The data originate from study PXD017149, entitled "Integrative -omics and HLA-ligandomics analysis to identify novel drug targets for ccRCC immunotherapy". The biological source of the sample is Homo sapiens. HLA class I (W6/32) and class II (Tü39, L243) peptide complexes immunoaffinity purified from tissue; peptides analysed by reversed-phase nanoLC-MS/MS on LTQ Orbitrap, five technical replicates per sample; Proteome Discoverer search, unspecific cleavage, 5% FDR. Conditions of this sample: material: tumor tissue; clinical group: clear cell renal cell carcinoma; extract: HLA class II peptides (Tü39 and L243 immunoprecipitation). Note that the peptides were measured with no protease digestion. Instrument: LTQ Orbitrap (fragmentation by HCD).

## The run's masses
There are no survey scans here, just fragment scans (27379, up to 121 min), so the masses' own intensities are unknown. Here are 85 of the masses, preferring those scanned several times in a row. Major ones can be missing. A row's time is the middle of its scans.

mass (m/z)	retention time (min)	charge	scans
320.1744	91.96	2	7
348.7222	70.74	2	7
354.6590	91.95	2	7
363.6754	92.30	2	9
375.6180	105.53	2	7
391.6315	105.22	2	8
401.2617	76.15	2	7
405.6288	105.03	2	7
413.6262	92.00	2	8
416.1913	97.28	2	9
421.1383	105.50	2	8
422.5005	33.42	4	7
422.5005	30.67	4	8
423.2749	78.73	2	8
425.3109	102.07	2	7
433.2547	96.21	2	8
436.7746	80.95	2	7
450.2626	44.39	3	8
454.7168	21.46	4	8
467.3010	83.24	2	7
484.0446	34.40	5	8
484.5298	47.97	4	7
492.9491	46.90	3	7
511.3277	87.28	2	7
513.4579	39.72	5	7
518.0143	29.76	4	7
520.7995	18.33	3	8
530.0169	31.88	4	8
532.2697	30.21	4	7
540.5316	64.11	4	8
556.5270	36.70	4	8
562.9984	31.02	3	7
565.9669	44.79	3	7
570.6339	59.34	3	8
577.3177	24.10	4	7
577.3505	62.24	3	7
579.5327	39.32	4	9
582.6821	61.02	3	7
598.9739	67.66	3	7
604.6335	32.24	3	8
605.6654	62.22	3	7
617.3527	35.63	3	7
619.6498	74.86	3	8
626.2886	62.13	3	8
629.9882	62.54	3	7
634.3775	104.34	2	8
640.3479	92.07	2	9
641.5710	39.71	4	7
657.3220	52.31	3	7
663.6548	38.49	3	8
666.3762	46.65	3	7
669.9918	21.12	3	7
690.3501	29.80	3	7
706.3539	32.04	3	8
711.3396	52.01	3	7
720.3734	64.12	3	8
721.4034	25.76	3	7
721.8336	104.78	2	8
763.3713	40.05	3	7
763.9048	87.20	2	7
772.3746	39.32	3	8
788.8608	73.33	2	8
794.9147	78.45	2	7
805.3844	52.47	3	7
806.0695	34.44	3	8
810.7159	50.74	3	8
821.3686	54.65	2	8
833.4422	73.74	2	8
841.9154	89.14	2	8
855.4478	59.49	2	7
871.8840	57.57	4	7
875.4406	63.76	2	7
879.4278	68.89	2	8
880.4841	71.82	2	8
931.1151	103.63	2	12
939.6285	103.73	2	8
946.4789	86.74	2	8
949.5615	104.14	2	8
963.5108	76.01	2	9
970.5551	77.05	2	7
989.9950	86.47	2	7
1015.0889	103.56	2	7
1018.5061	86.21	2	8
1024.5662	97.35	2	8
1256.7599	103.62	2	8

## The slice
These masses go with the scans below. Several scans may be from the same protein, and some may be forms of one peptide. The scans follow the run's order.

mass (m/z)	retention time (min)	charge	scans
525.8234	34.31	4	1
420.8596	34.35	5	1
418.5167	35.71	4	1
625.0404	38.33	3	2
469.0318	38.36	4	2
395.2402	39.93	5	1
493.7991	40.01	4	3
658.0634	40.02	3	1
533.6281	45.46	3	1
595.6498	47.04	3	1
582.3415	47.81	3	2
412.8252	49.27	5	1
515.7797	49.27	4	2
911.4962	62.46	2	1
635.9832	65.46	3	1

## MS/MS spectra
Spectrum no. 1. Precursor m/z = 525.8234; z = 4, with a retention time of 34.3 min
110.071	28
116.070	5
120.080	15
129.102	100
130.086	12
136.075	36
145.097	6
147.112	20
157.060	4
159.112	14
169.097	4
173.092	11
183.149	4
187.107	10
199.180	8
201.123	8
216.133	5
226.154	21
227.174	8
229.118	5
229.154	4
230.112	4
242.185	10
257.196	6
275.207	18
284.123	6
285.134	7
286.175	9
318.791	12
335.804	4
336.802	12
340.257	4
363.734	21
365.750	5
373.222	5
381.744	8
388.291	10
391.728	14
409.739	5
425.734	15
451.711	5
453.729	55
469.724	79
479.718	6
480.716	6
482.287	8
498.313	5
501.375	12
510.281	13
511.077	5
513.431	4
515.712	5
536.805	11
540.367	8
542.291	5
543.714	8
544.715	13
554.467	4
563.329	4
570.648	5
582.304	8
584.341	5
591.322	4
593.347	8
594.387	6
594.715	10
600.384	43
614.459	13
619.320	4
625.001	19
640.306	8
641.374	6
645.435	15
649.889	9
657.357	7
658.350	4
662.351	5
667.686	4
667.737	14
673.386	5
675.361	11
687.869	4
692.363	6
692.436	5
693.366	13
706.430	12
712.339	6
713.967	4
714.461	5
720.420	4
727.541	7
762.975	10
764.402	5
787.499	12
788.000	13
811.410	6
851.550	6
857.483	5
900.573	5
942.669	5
Explained peaks: y1 at 147.112, y2 at 275.207, y3 at 388.291, y4 at 501.375, y5 at 614.459, y6 at 727.541, y8 at 942.669, y9^2 at 540.367, y11^2 at 645.435, y12^2 at 713.967, y13^2 at 787.499, y14^2 at 851.550, y15^3 at 600.384, y17^3 at 667.737, b2 at 187.107, b7 at 811.410, y1-18 at 129.102, y1-17 at 130.086, y2-18 at 257.196, b2-18 at 169.097, b3-18 at 284.123, a2 at 159.112, internal III at 340.257, internal PKF at 373.222, internal PKFH at 510.281, internal PLHSK at 563.329, internal PKFHPL at 720.420, immonium H at 110.071, immonium F at 120.080, y13^2+i at 788.000
Hits:
- VSDPKFHPLHSKIIIIKK (prob. 0.99)

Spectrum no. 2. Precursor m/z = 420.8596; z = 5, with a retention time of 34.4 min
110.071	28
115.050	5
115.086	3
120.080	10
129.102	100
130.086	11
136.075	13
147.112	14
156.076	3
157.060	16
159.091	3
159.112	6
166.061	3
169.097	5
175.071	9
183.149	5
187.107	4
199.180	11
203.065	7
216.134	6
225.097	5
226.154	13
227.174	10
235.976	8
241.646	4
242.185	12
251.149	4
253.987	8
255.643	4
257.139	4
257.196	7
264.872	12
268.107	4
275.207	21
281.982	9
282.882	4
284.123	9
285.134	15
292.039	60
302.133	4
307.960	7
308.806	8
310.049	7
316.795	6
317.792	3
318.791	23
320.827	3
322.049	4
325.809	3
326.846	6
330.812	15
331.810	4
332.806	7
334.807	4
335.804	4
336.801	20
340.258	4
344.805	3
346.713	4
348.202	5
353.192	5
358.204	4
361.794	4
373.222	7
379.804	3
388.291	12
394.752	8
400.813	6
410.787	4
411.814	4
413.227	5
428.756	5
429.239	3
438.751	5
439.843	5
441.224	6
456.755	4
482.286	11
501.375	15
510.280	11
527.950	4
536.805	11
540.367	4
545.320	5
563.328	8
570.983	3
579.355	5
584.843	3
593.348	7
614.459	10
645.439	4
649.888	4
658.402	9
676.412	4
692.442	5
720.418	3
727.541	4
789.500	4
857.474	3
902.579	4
Same neutral mass as scan 1, at another charge and at about the same time. The peaks in common include that scan's y1, y2, y3, y4, y5, y6, y9^2 and y11^2.
Explained peaks: y1 at 147.112, y2 at 275.207, y3 at 388.291, y4 at 501.375, y5 at 614.459, y6 at 727.541, y9^2 at 540.367, y11^2 at 645.439, b2 at 187.107, b3 at 302.133, y1-18 at 129.102, y1-17 at 130.086, y2-18 at 257.196, b2-18 at 169.097, b3-18 at 284.123, a2 at 159.112, immonium H at 110.071, immonium F at 120.080
Hits:
- VSDPKFHPLHSKIIIIKK (prob. 0.99)

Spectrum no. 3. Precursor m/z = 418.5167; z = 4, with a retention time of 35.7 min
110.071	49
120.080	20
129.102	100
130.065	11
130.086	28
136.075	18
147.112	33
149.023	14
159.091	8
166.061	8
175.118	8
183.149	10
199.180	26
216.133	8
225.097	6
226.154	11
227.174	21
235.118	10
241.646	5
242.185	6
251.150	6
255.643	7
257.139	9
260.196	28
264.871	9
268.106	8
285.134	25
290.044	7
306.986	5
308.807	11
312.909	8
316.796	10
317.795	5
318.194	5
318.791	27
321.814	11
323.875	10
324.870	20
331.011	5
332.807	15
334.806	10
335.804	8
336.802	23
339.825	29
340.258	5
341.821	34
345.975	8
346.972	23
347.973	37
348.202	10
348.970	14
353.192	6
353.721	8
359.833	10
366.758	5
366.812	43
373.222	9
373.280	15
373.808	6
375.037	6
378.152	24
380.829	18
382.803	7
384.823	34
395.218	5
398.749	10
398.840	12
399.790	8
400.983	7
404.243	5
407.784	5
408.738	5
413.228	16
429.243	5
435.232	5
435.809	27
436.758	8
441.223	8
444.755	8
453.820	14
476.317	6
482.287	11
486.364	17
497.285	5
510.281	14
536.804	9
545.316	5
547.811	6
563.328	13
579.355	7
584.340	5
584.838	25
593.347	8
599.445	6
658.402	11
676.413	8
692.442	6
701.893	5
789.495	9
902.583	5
Explained peaks: y1 at 147.112, y2 at 260.196, y3 at 373.280, y4 at 486.364, y5 at 599.445, y8^2 at 476.317, b2 at 226.154, b3 at 373.222, b4 at 510.281, b4^2 at 255.643, b7^2 at 429.243, b9^2 at 536.804, b10^2 at 593.347, y1-18 at 129.102, y1-17 at 130.086, y2-18 at 242.185, b10-18^2 at 584.340, b10-17^2 at 584.838, a4 at 482.287, internal III at 340.258, internal HPL at 348.202, internal HSK at 353.192, internal KFH at 413.228, internal PLHS at 435.232, internal PLHSK at 563.328, internal PLHSKI at 676.413, immonium H at 110.071, immonium F at 120.080
Hits:
- PKFHPLHSKIIIIK (prob. 0.99)

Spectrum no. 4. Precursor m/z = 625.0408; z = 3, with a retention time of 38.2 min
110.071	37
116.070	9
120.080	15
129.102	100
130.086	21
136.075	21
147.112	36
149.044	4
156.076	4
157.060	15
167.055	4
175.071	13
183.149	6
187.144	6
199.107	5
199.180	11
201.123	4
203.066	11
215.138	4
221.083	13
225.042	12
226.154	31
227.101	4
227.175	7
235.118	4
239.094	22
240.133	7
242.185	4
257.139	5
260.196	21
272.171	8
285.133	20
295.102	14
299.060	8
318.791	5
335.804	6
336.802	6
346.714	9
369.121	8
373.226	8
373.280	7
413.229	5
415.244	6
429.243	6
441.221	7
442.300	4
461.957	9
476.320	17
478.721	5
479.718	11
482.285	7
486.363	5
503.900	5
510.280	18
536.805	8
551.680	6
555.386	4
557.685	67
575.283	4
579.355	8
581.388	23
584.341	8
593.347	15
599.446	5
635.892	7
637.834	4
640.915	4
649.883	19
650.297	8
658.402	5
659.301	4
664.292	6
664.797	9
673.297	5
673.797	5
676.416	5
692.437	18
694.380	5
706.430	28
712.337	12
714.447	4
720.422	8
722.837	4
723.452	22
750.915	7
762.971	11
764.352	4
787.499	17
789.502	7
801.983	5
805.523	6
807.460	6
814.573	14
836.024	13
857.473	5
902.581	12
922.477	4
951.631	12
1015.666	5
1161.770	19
Relative to scan 3, the neutral mass is about 202.06 Da heavier. Shared peaks include that scan's y1, y2, y3, y4, y5 and y8^2. Moved by the same mass, divided by the ion's charge: scan 3's b3 to 575.283 (b5 here), b4 to 712.337 (b6 here), b9^2 to 637.834 (b11^2 here), b10^2 to 694.380 (b12^2 here).
Explained peaks: y1 at 147.112, y2 at 260.196, y3 at 373.280, y3^2 at 187.144, y4 at 486.363, y5 at 599.446, y7 at 814.573, y8 at 951.631, y8^2 at 476.320, y10 at 1161.770, y10^2 at 581.388, y12^2 at 723.452, y13^2 at 787.499, y14^2 at 836.024, y14^3 at 557.685, b2 at 203.066, b5 at 575.283, b6 at 712.337, b8 at 922.477, b11^2 at 637.834, b12^2 at 694.380, b13^2 at 750.915, b14^2 at 807.460, y1-18 at 129.102, y1-17 at 130.086, y2-18 at 242.185, y11-18^2 at 640.915, y12-18^2 at 714.447, a2 at 175.071, internal KFH at 413.229, internal SKII at 442.300, internal PKFH at 510.280, internal PLHSKI at 676.416, internal PKFHPL at 720.422, immonium H at 110.071, immonium F at 120.080
Hits:
- SDPKFHPLHSKIIIIK (prob. 0.99)

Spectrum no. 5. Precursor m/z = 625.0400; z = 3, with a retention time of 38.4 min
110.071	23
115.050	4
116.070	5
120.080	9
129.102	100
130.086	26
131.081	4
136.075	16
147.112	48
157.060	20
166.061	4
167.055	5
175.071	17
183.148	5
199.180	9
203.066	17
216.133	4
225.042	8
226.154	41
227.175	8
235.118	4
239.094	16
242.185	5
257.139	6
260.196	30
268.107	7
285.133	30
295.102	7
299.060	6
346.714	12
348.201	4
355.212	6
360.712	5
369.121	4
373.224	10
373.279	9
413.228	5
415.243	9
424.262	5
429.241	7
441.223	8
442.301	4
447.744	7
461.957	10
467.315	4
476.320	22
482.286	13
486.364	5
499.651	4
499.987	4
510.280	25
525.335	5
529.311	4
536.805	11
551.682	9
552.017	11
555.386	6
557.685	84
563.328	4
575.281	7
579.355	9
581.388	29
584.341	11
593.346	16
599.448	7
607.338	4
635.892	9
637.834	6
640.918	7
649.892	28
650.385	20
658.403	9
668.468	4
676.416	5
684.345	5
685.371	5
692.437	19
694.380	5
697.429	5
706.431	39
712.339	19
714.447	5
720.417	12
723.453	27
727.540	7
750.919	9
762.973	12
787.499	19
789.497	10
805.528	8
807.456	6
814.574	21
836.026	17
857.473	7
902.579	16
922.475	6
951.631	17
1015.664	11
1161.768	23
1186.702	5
The same precursor as scan 4 and at about the same time. The peaks in common include that scan's y8, y8^2, y10, y10^2, y12^2, y13^2, y14^2 and y14^3.
Explained peaks: y1 at 147.112, y2 at 260.196, y3 at 373.279, y4 at 486.364, y5 at 599.448, y6 at 727.540, y7 at 814.574, y8 at 951.631, y8^2 at 476.320, y10 at 1161.768, y10^2 at 581.388, y12^2 at 723.453, y13^2 at 787.499, y13^3 at 525.335, y14^2 at 836.026, y14^3 at 557.685, b2 at 203.066, b5 at 575.281, b6 at 712.339, b8 at 922.475, b11^2 at 637.834, b12^2 at 694.380, b13^2 at 750.919, b14^2 at 807.456, y1-18 at 129.102, y1-17 at 130.086, y2-18 at 242.185, y8-18^2 at 467.315, y11-18^2 at 640.918, y12-18^2 at 714.447, b12-18^2 at 685.371, a2 at 175.071, a6 at 684.345, internal HPL at 348.201, internal PKF at 373.224, internal KFH at 413.228, internal SKII at 442.301, internal PKFH at 510.280, internal PLHSK at 563.328, internal PKFHP at 607.338, internal PLHSKI at 676.416, internal PKFHPL at 720.417, immonium H at 110.071, immonium F at 120.080
Hits:
- SDPKFHPLHSKIIIIK (prob. 0.99)

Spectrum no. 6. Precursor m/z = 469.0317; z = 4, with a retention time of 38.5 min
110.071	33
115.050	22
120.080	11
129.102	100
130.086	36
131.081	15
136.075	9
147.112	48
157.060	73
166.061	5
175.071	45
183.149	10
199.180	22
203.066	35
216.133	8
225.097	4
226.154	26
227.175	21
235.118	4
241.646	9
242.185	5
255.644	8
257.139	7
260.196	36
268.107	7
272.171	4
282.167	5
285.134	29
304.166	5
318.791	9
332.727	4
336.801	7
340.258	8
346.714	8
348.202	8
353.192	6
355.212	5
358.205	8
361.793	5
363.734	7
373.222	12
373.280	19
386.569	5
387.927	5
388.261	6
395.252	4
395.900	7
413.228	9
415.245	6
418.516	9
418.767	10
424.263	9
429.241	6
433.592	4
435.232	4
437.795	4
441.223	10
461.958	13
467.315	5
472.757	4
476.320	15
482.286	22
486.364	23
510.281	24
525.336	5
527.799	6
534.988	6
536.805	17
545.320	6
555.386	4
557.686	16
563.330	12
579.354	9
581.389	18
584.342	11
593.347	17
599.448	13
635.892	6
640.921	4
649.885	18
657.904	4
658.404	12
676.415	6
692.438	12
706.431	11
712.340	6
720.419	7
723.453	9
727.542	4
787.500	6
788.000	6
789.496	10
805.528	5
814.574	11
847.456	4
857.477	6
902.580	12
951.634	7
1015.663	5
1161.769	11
Same neutral mass as scan 5, in a different charge state and at about the same time. Shared peaks include scan 5's y8, y8^2, y10, y10^2, y12^2, y13^2, y13^3 and y14^3.
Explained peaks: y1 at 147.112, y2 at 260.196, y3 at 373.280, y4 at 486.364, y5 at 599.448, y6 at 727.542, y7 at 814.574, y8 at 951.634, y8^2 at 476.320, y10 at 1161.769, y10^2 at 581.389, y10^3 at 387.927, y12^2 at 723.453, y13^2 at 787.500, y13^3 at 525.336, y14^3 at 557.686, y14^4 at 418.516, b2 at 203.066, b6 at 712.340, y1-18 at 129.102, y1-17 at 130.086, y2-18 at 242.185, y8-18^2 at 467.315, a2 at 175.071, internal III at 340.258, internal HPL at 348.202, internal HSK at 353.192, internal PKF at 373.222, internal KFH at 413.228, internal PLHS at 435.232, internal PKFH at 510.281, internal PLHSK at 563.330, internal PLHSKI at 676.415, internal PKFHPL at 720.419, immonium H at 110.071, immonium F at 120.080, y10^3+i at 388.261, y14^4+i at 418.767, y13^2+i at 788.000
Hits:
- SDPKFHPLHSKIIIIK (prob. 0.99)

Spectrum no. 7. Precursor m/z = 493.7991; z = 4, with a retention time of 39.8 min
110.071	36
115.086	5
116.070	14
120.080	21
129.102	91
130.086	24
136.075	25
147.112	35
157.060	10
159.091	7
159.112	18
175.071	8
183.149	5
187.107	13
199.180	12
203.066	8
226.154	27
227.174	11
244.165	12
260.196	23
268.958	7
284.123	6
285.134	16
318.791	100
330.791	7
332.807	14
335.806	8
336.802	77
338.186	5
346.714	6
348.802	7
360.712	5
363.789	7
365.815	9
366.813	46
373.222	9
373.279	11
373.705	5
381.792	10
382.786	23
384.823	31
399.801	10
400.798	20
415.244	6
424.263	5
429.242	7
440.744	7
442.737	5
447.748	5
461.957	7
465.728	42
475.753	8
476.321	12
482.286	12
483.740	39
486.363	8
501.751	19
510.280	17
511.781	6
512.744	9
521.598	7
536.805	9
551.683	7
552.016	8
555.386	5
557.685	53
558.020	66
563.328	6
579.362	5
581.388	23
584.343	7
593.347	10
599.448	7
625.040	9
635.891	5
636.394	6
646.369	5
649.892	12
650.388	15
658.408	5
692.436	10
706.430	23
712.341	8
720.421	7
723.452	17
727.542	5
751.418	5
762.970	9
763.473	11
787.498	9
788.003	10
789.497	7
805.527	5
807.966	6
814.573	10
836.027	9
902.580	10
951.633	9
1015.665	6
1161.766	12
Against scan 4, this peptide measures about 99.07 Da heavier. Shared peaks include scan 4's y8, y8^2, y10, y10^2, y12^2, y13^2, y14^2 and y14^3.
Explained peaks: y1 at 147.112, y2 at 260.196, y3 at 373.279, y4 at 486.363, y5 at 599.448, y6 at 727.542, y7 at 814.573, y8 at 951.633, y8^2 at 476.321, y10 at 1161.766, y10^2 at 581.388, y12^2 at 723.452, y13^2 at 787.498, y14^2 at 836.027, y14^3 at 557.685, y16^3 at 625.040, b2 at 187.107, y1-18 at 129.102, y1-17 at 130.086, b3-18 at 284.123, a2 at 159.112, internal PKF at 373.222, internal PKFH at 510.280, internal PLHSK at 563.328, internal PKFHPL at 720.421, immonium H at 110.071, immonium F at 120.080, y14^3+i at 558.020, y13^2+i at 788.003
Hits:
- VSDPKFHPLHSKIIIIK (prob. 0.99)

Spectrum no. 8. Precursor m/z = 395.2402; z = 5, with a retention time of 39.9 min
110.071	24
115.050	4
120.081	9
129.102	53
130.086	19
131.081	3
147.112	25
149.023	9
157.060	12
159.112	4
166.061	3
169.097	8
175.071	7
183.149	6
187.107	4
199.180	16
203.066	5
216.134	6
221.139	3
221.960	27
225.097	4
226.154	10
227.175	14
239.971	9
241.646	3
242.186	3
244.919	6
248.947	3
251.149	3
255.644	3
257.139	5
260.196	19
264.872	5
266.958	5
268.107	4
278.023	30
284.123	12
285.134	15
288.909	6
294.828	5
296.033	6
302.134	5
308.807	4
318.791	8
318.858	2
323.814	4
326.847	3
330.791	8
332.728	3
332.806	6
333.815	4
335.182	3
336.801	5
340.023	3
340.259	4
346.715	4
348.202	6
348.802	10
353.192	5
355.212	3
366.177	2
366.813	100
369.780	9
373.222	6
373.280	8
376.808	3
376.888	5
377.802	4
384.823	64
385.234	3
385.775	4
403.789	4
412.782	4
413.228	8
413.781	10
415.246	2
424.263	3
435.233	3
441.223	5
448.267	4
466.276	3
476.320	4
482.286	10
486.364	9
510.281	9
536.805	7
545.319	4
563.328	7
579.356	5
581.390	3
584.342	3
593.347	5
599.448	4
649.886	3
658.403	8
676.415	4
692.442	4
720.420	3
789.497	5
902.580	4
Same neutral mass as scan 7, in a different charge state and at about the same time. The peaks in common include scan 7's b2, y1, y2, y3, y4, y5, y8^2 and y10^2.
Explained peaks: y1 at 147.112, y2 at 260.196, y3 at 373.280, y4 at 486.364, y5 at 599.448, y8^2 at 476.320, y10^2 at 581.390, b2 at 187.107, b3 at 302.134, y1-18 at 129.102, y1-17 at 130.086, y2-18 at 242.186, b2-18 at 169.097, b3-18 at 284.123, a2 at 159.112, immonium H at 110.071, immonium F at 120.081
Hits:
- VSDPKFHPLHSKIIIIK (prob. 0.99)

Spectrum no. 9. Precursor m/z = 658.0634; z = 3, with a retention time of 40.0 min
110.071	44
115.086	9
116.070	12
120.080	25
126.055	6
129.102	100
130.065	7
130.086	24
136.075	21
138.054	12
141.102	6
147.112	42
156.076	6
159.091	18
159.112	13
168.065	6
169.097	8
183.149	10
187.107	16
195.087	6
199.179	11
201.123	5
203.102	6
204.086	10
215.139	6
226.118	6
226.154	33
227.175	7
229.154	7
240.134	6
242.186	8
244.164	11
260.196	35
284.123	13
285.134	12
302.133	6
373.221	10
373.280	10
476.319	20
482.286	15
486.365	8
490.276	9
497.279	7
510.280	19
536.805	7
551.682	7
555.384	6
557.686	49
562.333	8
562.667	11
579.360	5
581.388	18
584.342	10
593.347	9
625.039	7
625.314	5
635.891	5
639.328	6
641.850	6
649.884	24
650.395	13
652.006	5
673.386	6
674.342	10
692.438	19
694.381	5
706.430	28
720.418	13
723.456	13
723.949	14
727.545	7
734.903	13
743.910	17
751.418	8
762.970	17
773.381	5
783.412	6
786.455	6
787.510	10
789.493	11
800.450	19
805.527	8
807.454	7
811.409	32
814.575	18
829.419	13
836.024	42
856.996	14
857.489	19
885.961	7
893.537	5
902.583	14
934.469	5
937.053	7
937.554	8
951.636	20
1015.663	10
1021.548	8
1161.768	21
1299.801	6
Same neutral mass as scan 7, in a different charge state and at about the same time. The peaks in common include scan 7's y8, y8^2, y10, y10^2, y12^2, y14^2, y14^3 and y16^3.
Explained peaks: y1 at 147.112, y2 at 260.196, y3 at 373.280, y4 at 486.365, y6 at 727.545, y7 at 814.575, y8 at 951.636, y8^2 at 476.319, y10 at 1161.768, y10^2 at 581.388, y12^2 at 723.456, y14^2 at 836.024, y14^3 at 557.686, y15^2 at 893.537, y16^2 at 937.053, y16^3 at 625.039, b2 at 187.107, b3 at 302.133, b6 at 674.342, b7 at 811.409, b9 at 1021.548, b13^2 at 743.910, b14^2 at 800.450, b15^2 at 856.996, y1-18 at 129.102, y1-17 at 130.086, y2-18 at 242.186, b2-18 at 169.097, b3-18 at 284.123, b13-18^2 at 734.903, a2 at 159.112, a7 at 783.412, internal PKF at 373.221, internal PKFH at 510.280, internal PKFHPL at 720.418, immonium H at 110.071, immonium F at 120.080, y16^2+i at 937.554
Hits:
- VSDPKFHPLHSKIIIIK (prob. 0.99)

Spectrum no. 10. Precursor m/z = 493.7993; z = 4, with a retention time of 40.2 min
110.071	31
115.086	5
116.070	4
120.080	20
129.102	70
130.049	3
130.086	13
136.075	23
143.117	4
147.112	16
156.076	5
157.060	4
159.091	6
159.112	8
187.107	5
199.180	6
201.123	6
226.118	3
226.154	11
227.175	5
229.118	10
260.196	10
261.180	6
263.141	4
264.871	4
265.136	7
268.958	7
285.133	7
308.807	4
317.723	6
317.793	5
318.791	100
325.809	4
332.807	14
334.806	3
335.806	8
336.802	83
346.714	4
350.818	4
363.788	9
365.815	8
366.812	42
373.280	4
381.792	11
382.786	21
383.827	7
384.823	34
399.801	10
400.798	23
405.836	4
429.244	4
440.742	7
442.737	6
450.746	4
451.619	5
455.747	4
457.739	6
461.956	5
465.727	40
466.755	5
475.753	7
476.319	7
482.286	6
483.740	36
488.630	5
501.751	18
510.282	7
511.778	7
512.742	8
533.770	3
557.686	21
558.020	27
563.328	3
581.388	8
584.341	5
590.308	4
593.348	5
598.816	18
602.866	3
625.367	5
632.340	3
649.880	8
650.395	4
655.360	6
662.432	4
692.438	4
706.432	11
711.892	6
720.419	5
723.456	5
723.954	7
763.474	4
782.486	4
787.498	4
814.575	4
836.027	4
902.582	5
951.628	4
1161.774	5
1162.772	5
The same neutral mass as scan 9, in a different charge state and at about the same time. Shared peaks include that scan's y7, y8, y8^2, y10, y10^2, y12^2, y14^2 and y14^3.
Explained peaks: y1 at 147.112, y2 at 260.196, y3 at 373.280, y7 at 814.575, y8 at 951.628, y8^2 at 476.319, y10 at 1161.774, y10^2 at 581.388, y12^2 at 723.456, y13^2 at 787.498, y14^2 at 836.027, y14^3 at 557.686, b2 at 187.107, y1-18 at 129.102, y1-17 at 130.086, a2 at 159.112, immonium H at 110.071, immonium F at 120.080, y14^3+i at 558.020, y12^2+i at 723.954, y10+i at 1162.772
Hits:
- VSDPKFHPLHSKIIIIK (prob. 0.99)

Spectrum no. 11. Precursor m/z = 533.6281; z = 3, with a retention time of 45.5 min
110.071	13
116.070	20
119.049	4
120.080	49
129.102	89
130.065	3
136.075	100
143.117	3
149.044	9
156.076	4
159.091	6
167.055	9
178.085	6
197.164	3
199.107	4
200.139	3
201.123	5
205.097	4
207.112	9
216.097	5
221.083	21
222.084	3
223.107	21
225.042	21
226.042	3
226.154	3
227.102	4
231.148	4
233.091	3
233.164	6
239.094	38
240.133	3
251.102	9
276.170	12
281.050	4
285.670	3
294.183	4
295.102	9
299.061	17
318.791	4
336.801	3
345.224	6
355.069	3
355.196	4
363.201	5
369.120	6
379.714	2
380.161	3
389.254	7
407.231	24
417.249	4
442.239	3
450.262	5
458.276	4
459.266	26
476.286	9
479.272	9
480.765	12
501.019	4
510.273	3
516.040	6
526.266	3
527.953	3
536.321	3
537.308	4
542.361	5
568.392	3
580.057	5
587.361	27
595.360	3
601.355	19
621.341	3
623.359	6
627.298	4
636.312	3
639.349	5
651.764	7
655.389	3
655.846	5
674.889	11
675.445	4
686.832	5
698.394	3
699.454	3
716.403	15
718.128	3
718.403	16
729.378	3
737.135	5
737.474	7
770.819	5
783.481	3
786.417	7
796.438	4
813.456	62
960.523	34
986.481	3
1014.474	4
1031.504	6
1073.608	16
Explained peaks: y3 at 345.224, y4 at 459.266, y5 at 587.361, y5^2 at 294.183, y6 at 716.403, y7 at 813.456, y7^2 at 407.231, y8 at 960.523, y8^2 at 480.765, y9 at 1073.608, y9^2 at 537.308, y10^2 at 601.355, y11^2 at 674.889, y11^3 at 450.262, y12^2 at 718.403, y12^3 at 479.272, b2 at 251.102, b4 at 526.266, b5 at 639.349, b6 at 786.417, b7^2 at 442.239, y5-17^2 at 285.670, y6-18 at 698.394, b2-18 at 233.091, b3-18 at 380.161, b5-18 at 621.341, a2 at 223.107, precursor-17^3 at 527.953, internal PE-28 at 199.107, internal PE at 227.102, internal FK at 276.170, internal PEK at 355.196, internal SFK at 363.201, internal FKI at 389.254, internal SFKI at 476.286, internal FKIF at 536.321, immonium F at 120.080, immonium Y at 136.075
Hits:
- YSFKIFPEKNIRG (prob. 0.99)

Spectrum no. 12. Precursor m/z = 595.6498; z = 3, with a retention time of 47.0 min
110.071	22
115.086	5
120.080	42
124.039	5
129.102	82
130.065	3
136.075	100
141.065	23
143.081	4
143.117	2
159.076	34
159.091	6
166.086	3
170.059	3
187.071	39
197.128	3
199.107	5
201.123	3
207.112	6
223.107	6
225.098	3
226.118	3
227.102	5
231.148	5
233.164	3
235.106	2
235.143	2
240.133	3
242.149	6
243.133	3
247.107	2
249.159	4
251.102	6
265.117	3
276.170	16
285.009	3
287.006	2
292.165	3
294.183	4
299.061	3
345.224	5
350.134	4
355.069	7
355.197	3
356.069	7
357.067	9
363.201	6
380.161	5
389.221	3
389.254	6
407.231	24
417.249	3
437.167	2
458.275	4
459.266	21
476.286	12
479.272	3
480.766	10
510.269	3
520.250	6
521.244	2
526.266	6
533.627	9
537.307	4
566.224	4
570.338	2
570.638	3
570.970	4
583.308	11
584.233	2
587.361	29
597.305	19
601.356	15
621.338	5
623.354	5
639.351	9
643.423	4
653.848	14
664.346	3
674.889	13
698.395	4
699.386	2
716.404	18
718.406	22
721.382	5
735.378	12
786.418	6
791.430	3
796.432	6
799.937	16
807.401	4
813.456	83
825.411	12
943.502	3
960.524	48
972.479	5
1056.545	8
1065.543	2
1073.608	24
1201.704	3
Against scan 11, this peptide measures about 186.07 Da heavier. Shared peaks include scan 11's y8, y8^2, y9, y9^2, y10^2, y11^2, y12^2 and y12^3. Shifted by that mass: scan 11's b2 to 437.167 (b4 here), b5 to 825.411 (b7 here), b6 to 972.479 (b8 here).
Explained peaks: y3 at 345.224, y4 at 459.266, y5 at 587.361, y5^2 at 294.183, y6 at 716.404, y7 at 813.456, y7^2 at 407.231, y8 at 960.524, y8^2 at 480.766, y9 at 1073.608, y9^2 at 537.307, y10 at 1201.704, y10^2 at 601.356, y11^2 at 674.889, y12^2 at 718.406, y12^3 at 479.272, y13^2 at 799.937, y13^3 at 533.627, b2 at 187.071, b3 at 350.134, b4 at 437.167, b5 at 584.233, b7 at 825.411, b8 at 972.479, y5-17 at 570.338, y6-18 at 698.395, y7-17 at 796.432, y8-17 at 943.502, y13-17^2 at 791.430, b5-18 at 566.224, b7-18 at 807.401, b9-18^2 at 526.266, a2 at 159.076, internal PE-28 at 199.107, internal SF-28 at 207.112, internal YS-28 at 223.107, internal PE at 227.102, internal SF at 235.106, internal YS at 251.102, internal FK at 276.170, internal PEK at 355.197, internal SFK at 363.201, internal FKI at 389.254, internal SFKI at 476.286, immonium F at 120.080, immonium Y at 136.075
Hits:
- GEYSFKIFPEKNIRG (prob. 0.99)

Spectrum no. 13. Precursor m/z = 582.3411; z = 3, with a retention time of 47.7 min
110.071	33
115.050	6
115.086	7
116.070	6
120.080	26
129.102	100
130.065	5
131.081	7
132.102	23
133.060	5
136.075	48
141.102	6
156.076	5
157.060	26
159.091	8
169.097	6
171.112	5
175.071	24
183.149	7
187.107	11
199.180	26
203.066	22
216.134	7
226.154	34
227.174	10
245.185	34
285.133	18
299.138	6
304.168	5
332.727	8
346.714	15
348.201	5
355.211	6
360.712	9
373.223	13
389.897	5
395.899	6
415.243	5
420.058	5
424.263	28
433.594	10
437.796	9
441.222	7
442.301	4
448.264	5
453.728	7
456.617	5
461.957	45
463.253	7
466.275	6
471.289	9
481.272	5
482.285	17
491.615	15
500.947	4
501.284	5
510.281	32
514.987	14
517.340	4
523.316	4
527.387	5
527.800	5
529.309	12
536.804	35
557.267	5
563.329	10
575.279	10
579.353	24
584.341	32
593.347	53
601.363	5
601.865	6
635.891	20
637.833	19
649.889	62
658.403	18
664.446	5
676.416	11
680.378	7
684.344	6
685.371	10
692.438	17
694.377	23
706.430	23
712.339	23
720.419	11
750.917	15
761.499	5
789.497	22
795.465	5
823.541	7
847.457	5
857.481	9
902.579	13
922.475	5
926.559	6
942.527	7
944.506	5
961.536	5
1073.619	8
Compared with scan 6, the neutral mass is about 128.10 Da lighter. The peaks in common include that scan's b2 and b6. Shifted by that mass, divided by the ion's charge: scan 6's y2 to 132.102 (y1 here), y3 to 245.185 (y2 here), y8 to 823.541 (y7 here), y10^2 to 517.340 (y9^2 here), y14^3 to 514.987 (y13^3 here).
Explained peaks: y1 at 132.102, y2 at 245.185, y7 at 823.541, y9^2 at 517.340, y13^3 at 514.987, b2 at 203.066, b5 at 575.279, b6 at 712.339, b8 at 922.475, b11^2 at 637.833, b12^2 at 694.377, b13^2 at 750.917, y2-18 at 227.174, b5-18 at 557.267, b12-18^2 at 685.371, a2 at 175.071, a6 at 684.344, internal HPL at 348.201, internal PKF at 373.223, internal SKII at 442.301, internal LHSK at 466.275, internal PKFH at 510.281, internal PLHSK at 563.329, internal PLHSKI at 676.416, internal PKFHPL at 720.419, immonium H at 110.071, immonium F at 120.080
Hits:
- SDPKFHPLHSKIIII (prob. 0.99)

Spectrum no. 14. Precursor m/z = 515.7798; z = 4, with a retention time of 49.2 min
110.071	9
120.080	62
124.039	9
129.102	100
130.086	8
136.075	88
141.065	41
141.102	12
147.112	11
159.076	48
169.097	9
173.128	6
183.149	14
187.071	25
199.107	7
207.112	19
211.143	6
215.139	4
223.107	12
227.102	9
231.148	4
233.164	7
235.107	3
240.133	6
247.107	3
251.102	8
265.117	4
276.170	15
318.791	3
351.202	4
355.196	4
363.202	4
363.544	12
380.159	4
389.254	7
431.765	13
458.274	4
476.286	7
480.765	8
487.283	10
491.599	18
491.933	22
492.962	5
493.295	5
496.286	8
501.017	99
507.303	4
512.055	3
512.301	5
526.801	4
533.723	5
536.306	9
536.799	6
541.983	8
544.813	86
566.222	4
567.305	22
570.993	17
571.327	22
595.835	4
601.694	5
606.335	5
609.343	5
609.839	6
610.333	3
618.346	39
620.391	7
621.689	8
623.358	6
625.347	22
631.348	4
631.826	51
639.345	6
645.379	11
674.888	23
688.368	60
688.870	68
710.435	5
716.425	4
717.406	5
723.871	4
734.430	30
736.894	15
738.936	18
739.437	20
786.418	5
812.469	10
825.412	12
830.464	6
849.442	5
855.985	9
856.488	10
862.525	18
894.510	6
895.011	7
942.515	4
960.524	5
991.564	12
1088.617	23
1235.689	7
Against scan 12, this peptide measures about 275.16 Da heavier. The peaks in common include that scan's b2 and b7. Moved by the same mass, divided by the ion's charge: that scan's y3 to 620.391 (y5 here), y4 to 734.430 (y6 here), y5 to 862.525 (y7 here), y5^2 to 431.765 (y7^2 here), y6 to 991.564 (y8 here).
Explained peaks: y1 at 147.112, y3 at 351.202, y4 at 507.303, y5 at 620.391, y6 at 734.430, y7 at 862.525, y7^2 at 431.765, y8 at 991.564, y8^2 at 496.286, y9 at 1088.617, y9^2 at 544.813, y9^3 at 363.544, y10 at 1235.689, y10^2 at 618.346, y11^2 at 674.888, y12^2 at 738.936, y12^3 at 492.962, y13^2 at 812.469, y13^3 at 541.983, y14^2 at 855.985, y14^3 at 570.993, y15^3 at 625.347, b2 at 187.071, b7 at 825.412, y1-18 at 129.102, y1-17 at 130.086, y2-18 at 276.170, y6-17 at 717.406, y8-18^2 at 487.283, y10-18^2 at 609.343, y10-17^2 at 609.839, b5-18 at 566.222, a2 at 159.076, internal PE-28 at 199.107, internal SF-28 at 207.112, internal YS-28 at 223.107, internal PE at 227.102, internal SF at 235.107, internal YS at 251.102, internal PEK at 355.196, internal SFK at 363.202, internal FKI at 389.254, internal SFKI at 476.286, immonium F at 120.080, immonium Y at 136.075, y12^3+i at 493.295, y14^3+i at 571.327, y12^2+i at 739.437, y14^2+i at 856.488
Hits:
- GEYSFKIFPEKNIRGFK (prob. 0.99)

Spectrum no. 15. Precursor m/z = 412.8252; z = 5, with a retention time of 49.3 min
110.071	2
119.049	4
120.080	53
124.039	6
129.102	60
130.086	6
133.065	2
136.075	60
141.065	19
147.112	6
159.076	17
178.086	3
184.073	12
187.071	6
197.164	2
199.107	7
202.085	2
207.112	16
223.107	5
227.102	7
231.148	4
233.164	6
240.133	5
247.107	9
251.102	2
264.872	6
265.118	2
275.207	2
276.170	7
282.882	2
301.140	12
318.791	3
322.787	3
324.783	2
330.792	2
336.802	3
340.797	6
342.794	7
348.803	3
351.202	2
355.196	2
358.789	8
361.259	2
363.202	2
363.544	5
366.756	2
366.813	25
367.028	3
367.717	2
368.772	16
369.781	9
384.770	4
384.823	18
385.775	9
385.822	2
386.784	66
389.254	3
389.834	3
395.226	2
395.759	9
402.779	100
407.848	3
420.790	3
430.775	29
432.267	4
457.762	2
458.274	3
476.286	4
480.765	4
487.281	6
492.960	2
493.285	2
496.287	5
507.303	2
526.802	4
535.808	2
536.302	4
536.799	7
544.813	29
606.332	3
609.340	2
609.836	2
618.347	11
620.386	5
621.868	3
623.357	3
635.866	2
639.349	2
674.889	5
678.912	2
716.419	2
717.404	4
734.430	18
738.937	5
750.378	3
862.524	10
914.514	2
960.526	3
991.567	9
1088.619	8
The same neutral mass as scan 14, at another charge and at about the same time. The peaks in common include scan 14's y8^2, y9, y9^2, y9^3, y10^2, y11^2, y12^2 and y12^3.
Explained peaks: y1 at 147.112, y3 at 351.202, y4 at 507.303, y5 at 620.386, y6 at 734.430, y6^2 at 367.717, y7 at 862.524, y8 at 991.567, y8^2 at 496.287, y9 at 1088.619, y9^2 at 544.813, y9^3 at 363.544, y10^2 at 618.347, y11^2 at 674.889, y12^2 at 738.937, y12^3 at 492.960, b2 at 187.071, y1-18 at 129.102, y1-17 at 130.086, y2-18 at 276.170, y6-17 at 717.404, y8-18^2 at 487.281, y9-18^2 at 535.808, y9-17^2 at 536.302, y10-18^2 at 609.340, y10-17^2 at 609.836, a2 at 159.076, internal PEK at 355.196, internal SFK at 363.202, internal FKI at 389.254, internal SFKI at 476.286, immonium F at 120.080, immonium Y at 136.075
Hits:
- GEYSFKIFPEKNIRGFK (prob. 0.99)

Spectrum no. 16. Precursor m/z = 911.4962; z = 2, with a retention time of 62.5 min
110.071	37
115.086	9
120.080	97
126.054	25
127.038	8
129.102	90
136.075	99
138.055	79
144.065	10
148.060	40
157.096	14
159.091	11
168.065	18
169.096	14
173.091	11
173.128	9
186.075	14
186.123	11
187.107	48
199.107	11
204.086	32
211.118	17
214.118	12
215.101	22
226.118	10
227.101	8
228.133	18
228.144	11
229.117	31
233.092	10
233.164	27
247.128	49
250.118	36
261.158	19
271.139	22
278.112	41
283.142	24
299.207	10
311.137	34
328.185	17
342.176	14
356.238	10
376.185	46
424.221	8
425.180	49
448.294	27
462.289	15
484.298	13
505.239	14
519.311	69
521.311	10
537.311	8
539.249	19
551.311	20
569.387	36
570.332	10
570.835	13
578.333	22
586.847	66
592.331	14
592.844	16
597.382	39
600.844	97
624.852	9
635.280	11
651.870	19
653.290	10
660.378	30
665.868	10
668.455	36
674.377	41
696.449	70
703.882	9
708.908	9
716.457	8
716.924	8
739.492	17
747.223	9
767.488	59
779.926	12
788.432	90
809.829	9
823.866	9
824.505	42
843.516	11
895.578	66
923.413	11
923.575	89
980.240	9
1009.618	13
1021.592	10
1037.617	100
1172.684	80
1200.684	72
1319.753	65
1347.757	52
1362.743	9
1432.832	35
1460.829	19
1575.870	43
Explained peaks: y1 at 148.060, y2 at 247.128, b2 at 228.144, b3 at 356.238, b4 at 484.298, b5 at 597.382, b6 at 696.449, b7 at 767.488, b8 at 824.505, b9 at 923.575, b9^2 at 462.289, b10 at 1037.617, b10^2 at 519.311, b11 at 1200.684, b11^2 at 600.844, b12 at 1347.757, b12^2 at 674.377, b13 at 1460.829, b14 at 1575.870, b14^2 at 788.432, y2-18 at 229.117, b2-17 at 211.118, b11-17^2 at 592.331, b12-17^2 at 665.868, b14-17^2 at 779.926, a5 at 569.387, a6 at 668.455, a7 at 739.492, a9 at 895.578, a10 at 1009.618, a11 at 1172.684, a12 at 1319.753, a13 at 1432.832, internal GV-28 at 129.102, internal GV at 157.096, internal VN-28 at 186.123, internal DV-28 at 187.107, internal VN at 214.118, internal DV at 215.101, internal VAG at 228.133, internal FL-28 at 233.164, internal NY-28 at 250.118, internal FL at 261.158, internal GVN at 271.139, internal NY at 278.112, internal YF-28 at 283.142, internal YF at 311.137, internal LDV at 328.185, internal AGVN at 342.176, internal FLD at 376.185, internal YFL at 424.221, internal NYF at 425.180, internal YFLD at 539.249, immonium F at 120.080, immonium Y at 136.075
Hits:
- ARKQIVAGVNYFLDVE (prob. 0.99)

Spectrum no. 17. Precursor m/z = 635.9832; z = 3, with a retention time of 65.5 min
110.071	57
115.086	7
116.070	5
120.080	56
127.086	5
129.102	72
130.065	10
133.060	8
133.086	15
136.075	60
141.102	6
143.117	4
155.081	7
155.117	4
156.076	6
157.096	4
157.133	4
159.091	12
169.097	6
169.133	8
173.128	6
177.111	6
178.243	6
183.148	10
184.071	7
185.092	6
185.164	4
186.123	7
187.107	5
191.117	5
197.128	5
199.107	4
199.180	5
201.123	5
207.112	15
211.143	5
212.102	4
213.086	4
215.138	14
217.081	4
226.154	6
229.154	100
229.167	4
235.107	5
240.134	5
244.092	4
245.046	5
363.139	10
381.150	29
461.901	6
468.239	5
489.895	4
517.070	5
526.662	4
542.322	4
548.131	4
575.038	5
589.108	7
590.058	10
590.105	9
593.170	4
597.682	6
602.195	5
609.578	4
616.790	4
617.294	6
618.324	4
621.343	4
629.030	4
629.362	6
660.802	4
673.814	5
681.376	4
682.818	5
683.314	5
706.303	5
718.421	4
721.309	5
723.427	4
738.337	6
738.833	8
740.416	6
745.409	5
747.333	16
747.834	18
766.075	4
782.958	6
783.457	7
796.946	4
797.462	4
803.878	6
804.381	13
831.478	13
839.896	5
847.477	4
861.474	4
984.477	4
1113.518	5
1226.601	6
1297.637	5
Explained peaks: y2 at 229.154, y5 at 542.322, b2 at 244.092, b3 at 381.150, b12^2 at 682.818, b13^2 at 747.333, b14^2 at 803.878, y2-18 at 211.143, y12-18 at 1297.637, b3-18 at 363.139, b12-18^2 at 673.814, b13-18^2 at 738.337, immonium H at 110.071, immonium Y at 136.075, b12^2+i at 683.314, b13-18^2+i at 738.833, b13^2+i at 747.834
Hits:
- DQHPIDGYLSHTELAPL (prob. 0.90)

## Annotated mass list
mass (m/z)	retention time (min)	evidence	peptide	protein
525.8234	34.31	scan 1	VSDPKFHPLHSKIIIIKK	IGFBP3
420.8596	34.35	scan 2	VSDPKFHPLHSKIIIIKK	IGFBP3
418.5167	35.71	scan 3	PKFHPLHSKIIIIK	IGFBP3
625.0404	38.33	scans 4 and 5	SDPKFHPLHSKIIIIK	IGFBP3
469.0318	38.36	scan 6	SDPKFHPLHSKIIIIK	IGFBP3
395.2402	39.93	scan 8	VSDPKFHPLHSKIIIIK	IGFBP3
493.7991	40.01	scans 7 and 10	VSDPKFHPLHSKIIIIK	IGFBP3
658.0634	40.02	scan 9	VSDPKFHPLHSKIIIIK	IGFBP3
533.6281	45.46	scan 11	YSFKIFPEKNIRG	ENG
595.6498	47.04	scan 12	GEYSFKIFPEKNIRG	ENG
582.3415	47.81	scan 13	SDPKFHPLHSKIIII	IGFBP3
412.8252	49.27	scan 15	GEYSFKIFPEKNIRGFK	ENG
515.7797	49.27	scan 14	GEYSFKIFPEKNIRGFK	ENG
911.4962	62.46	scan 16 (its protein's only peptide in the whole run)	ARKQIVAGVNYFLDVE	CST3 (rests on one peptide)
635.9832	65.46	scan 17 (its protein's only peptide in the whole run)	DQHPIDGYLSHTELAPL	SPARC (rests on one peptide)

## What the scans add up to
- Scans 1, 2, 3, 4, 5, 6, 7, 8, 9, 10 and 13: 5 peptides of Insulin-like growth factor-binding protein 3 (IGFBP3, P17936). These scans cover residues 160-177 of its 291 residues.
- Scans 11, 12, 14 and 15: 3 peptides of Endoglin (ENG, P17813). These scans cover residues 275-291 of its 658 residues.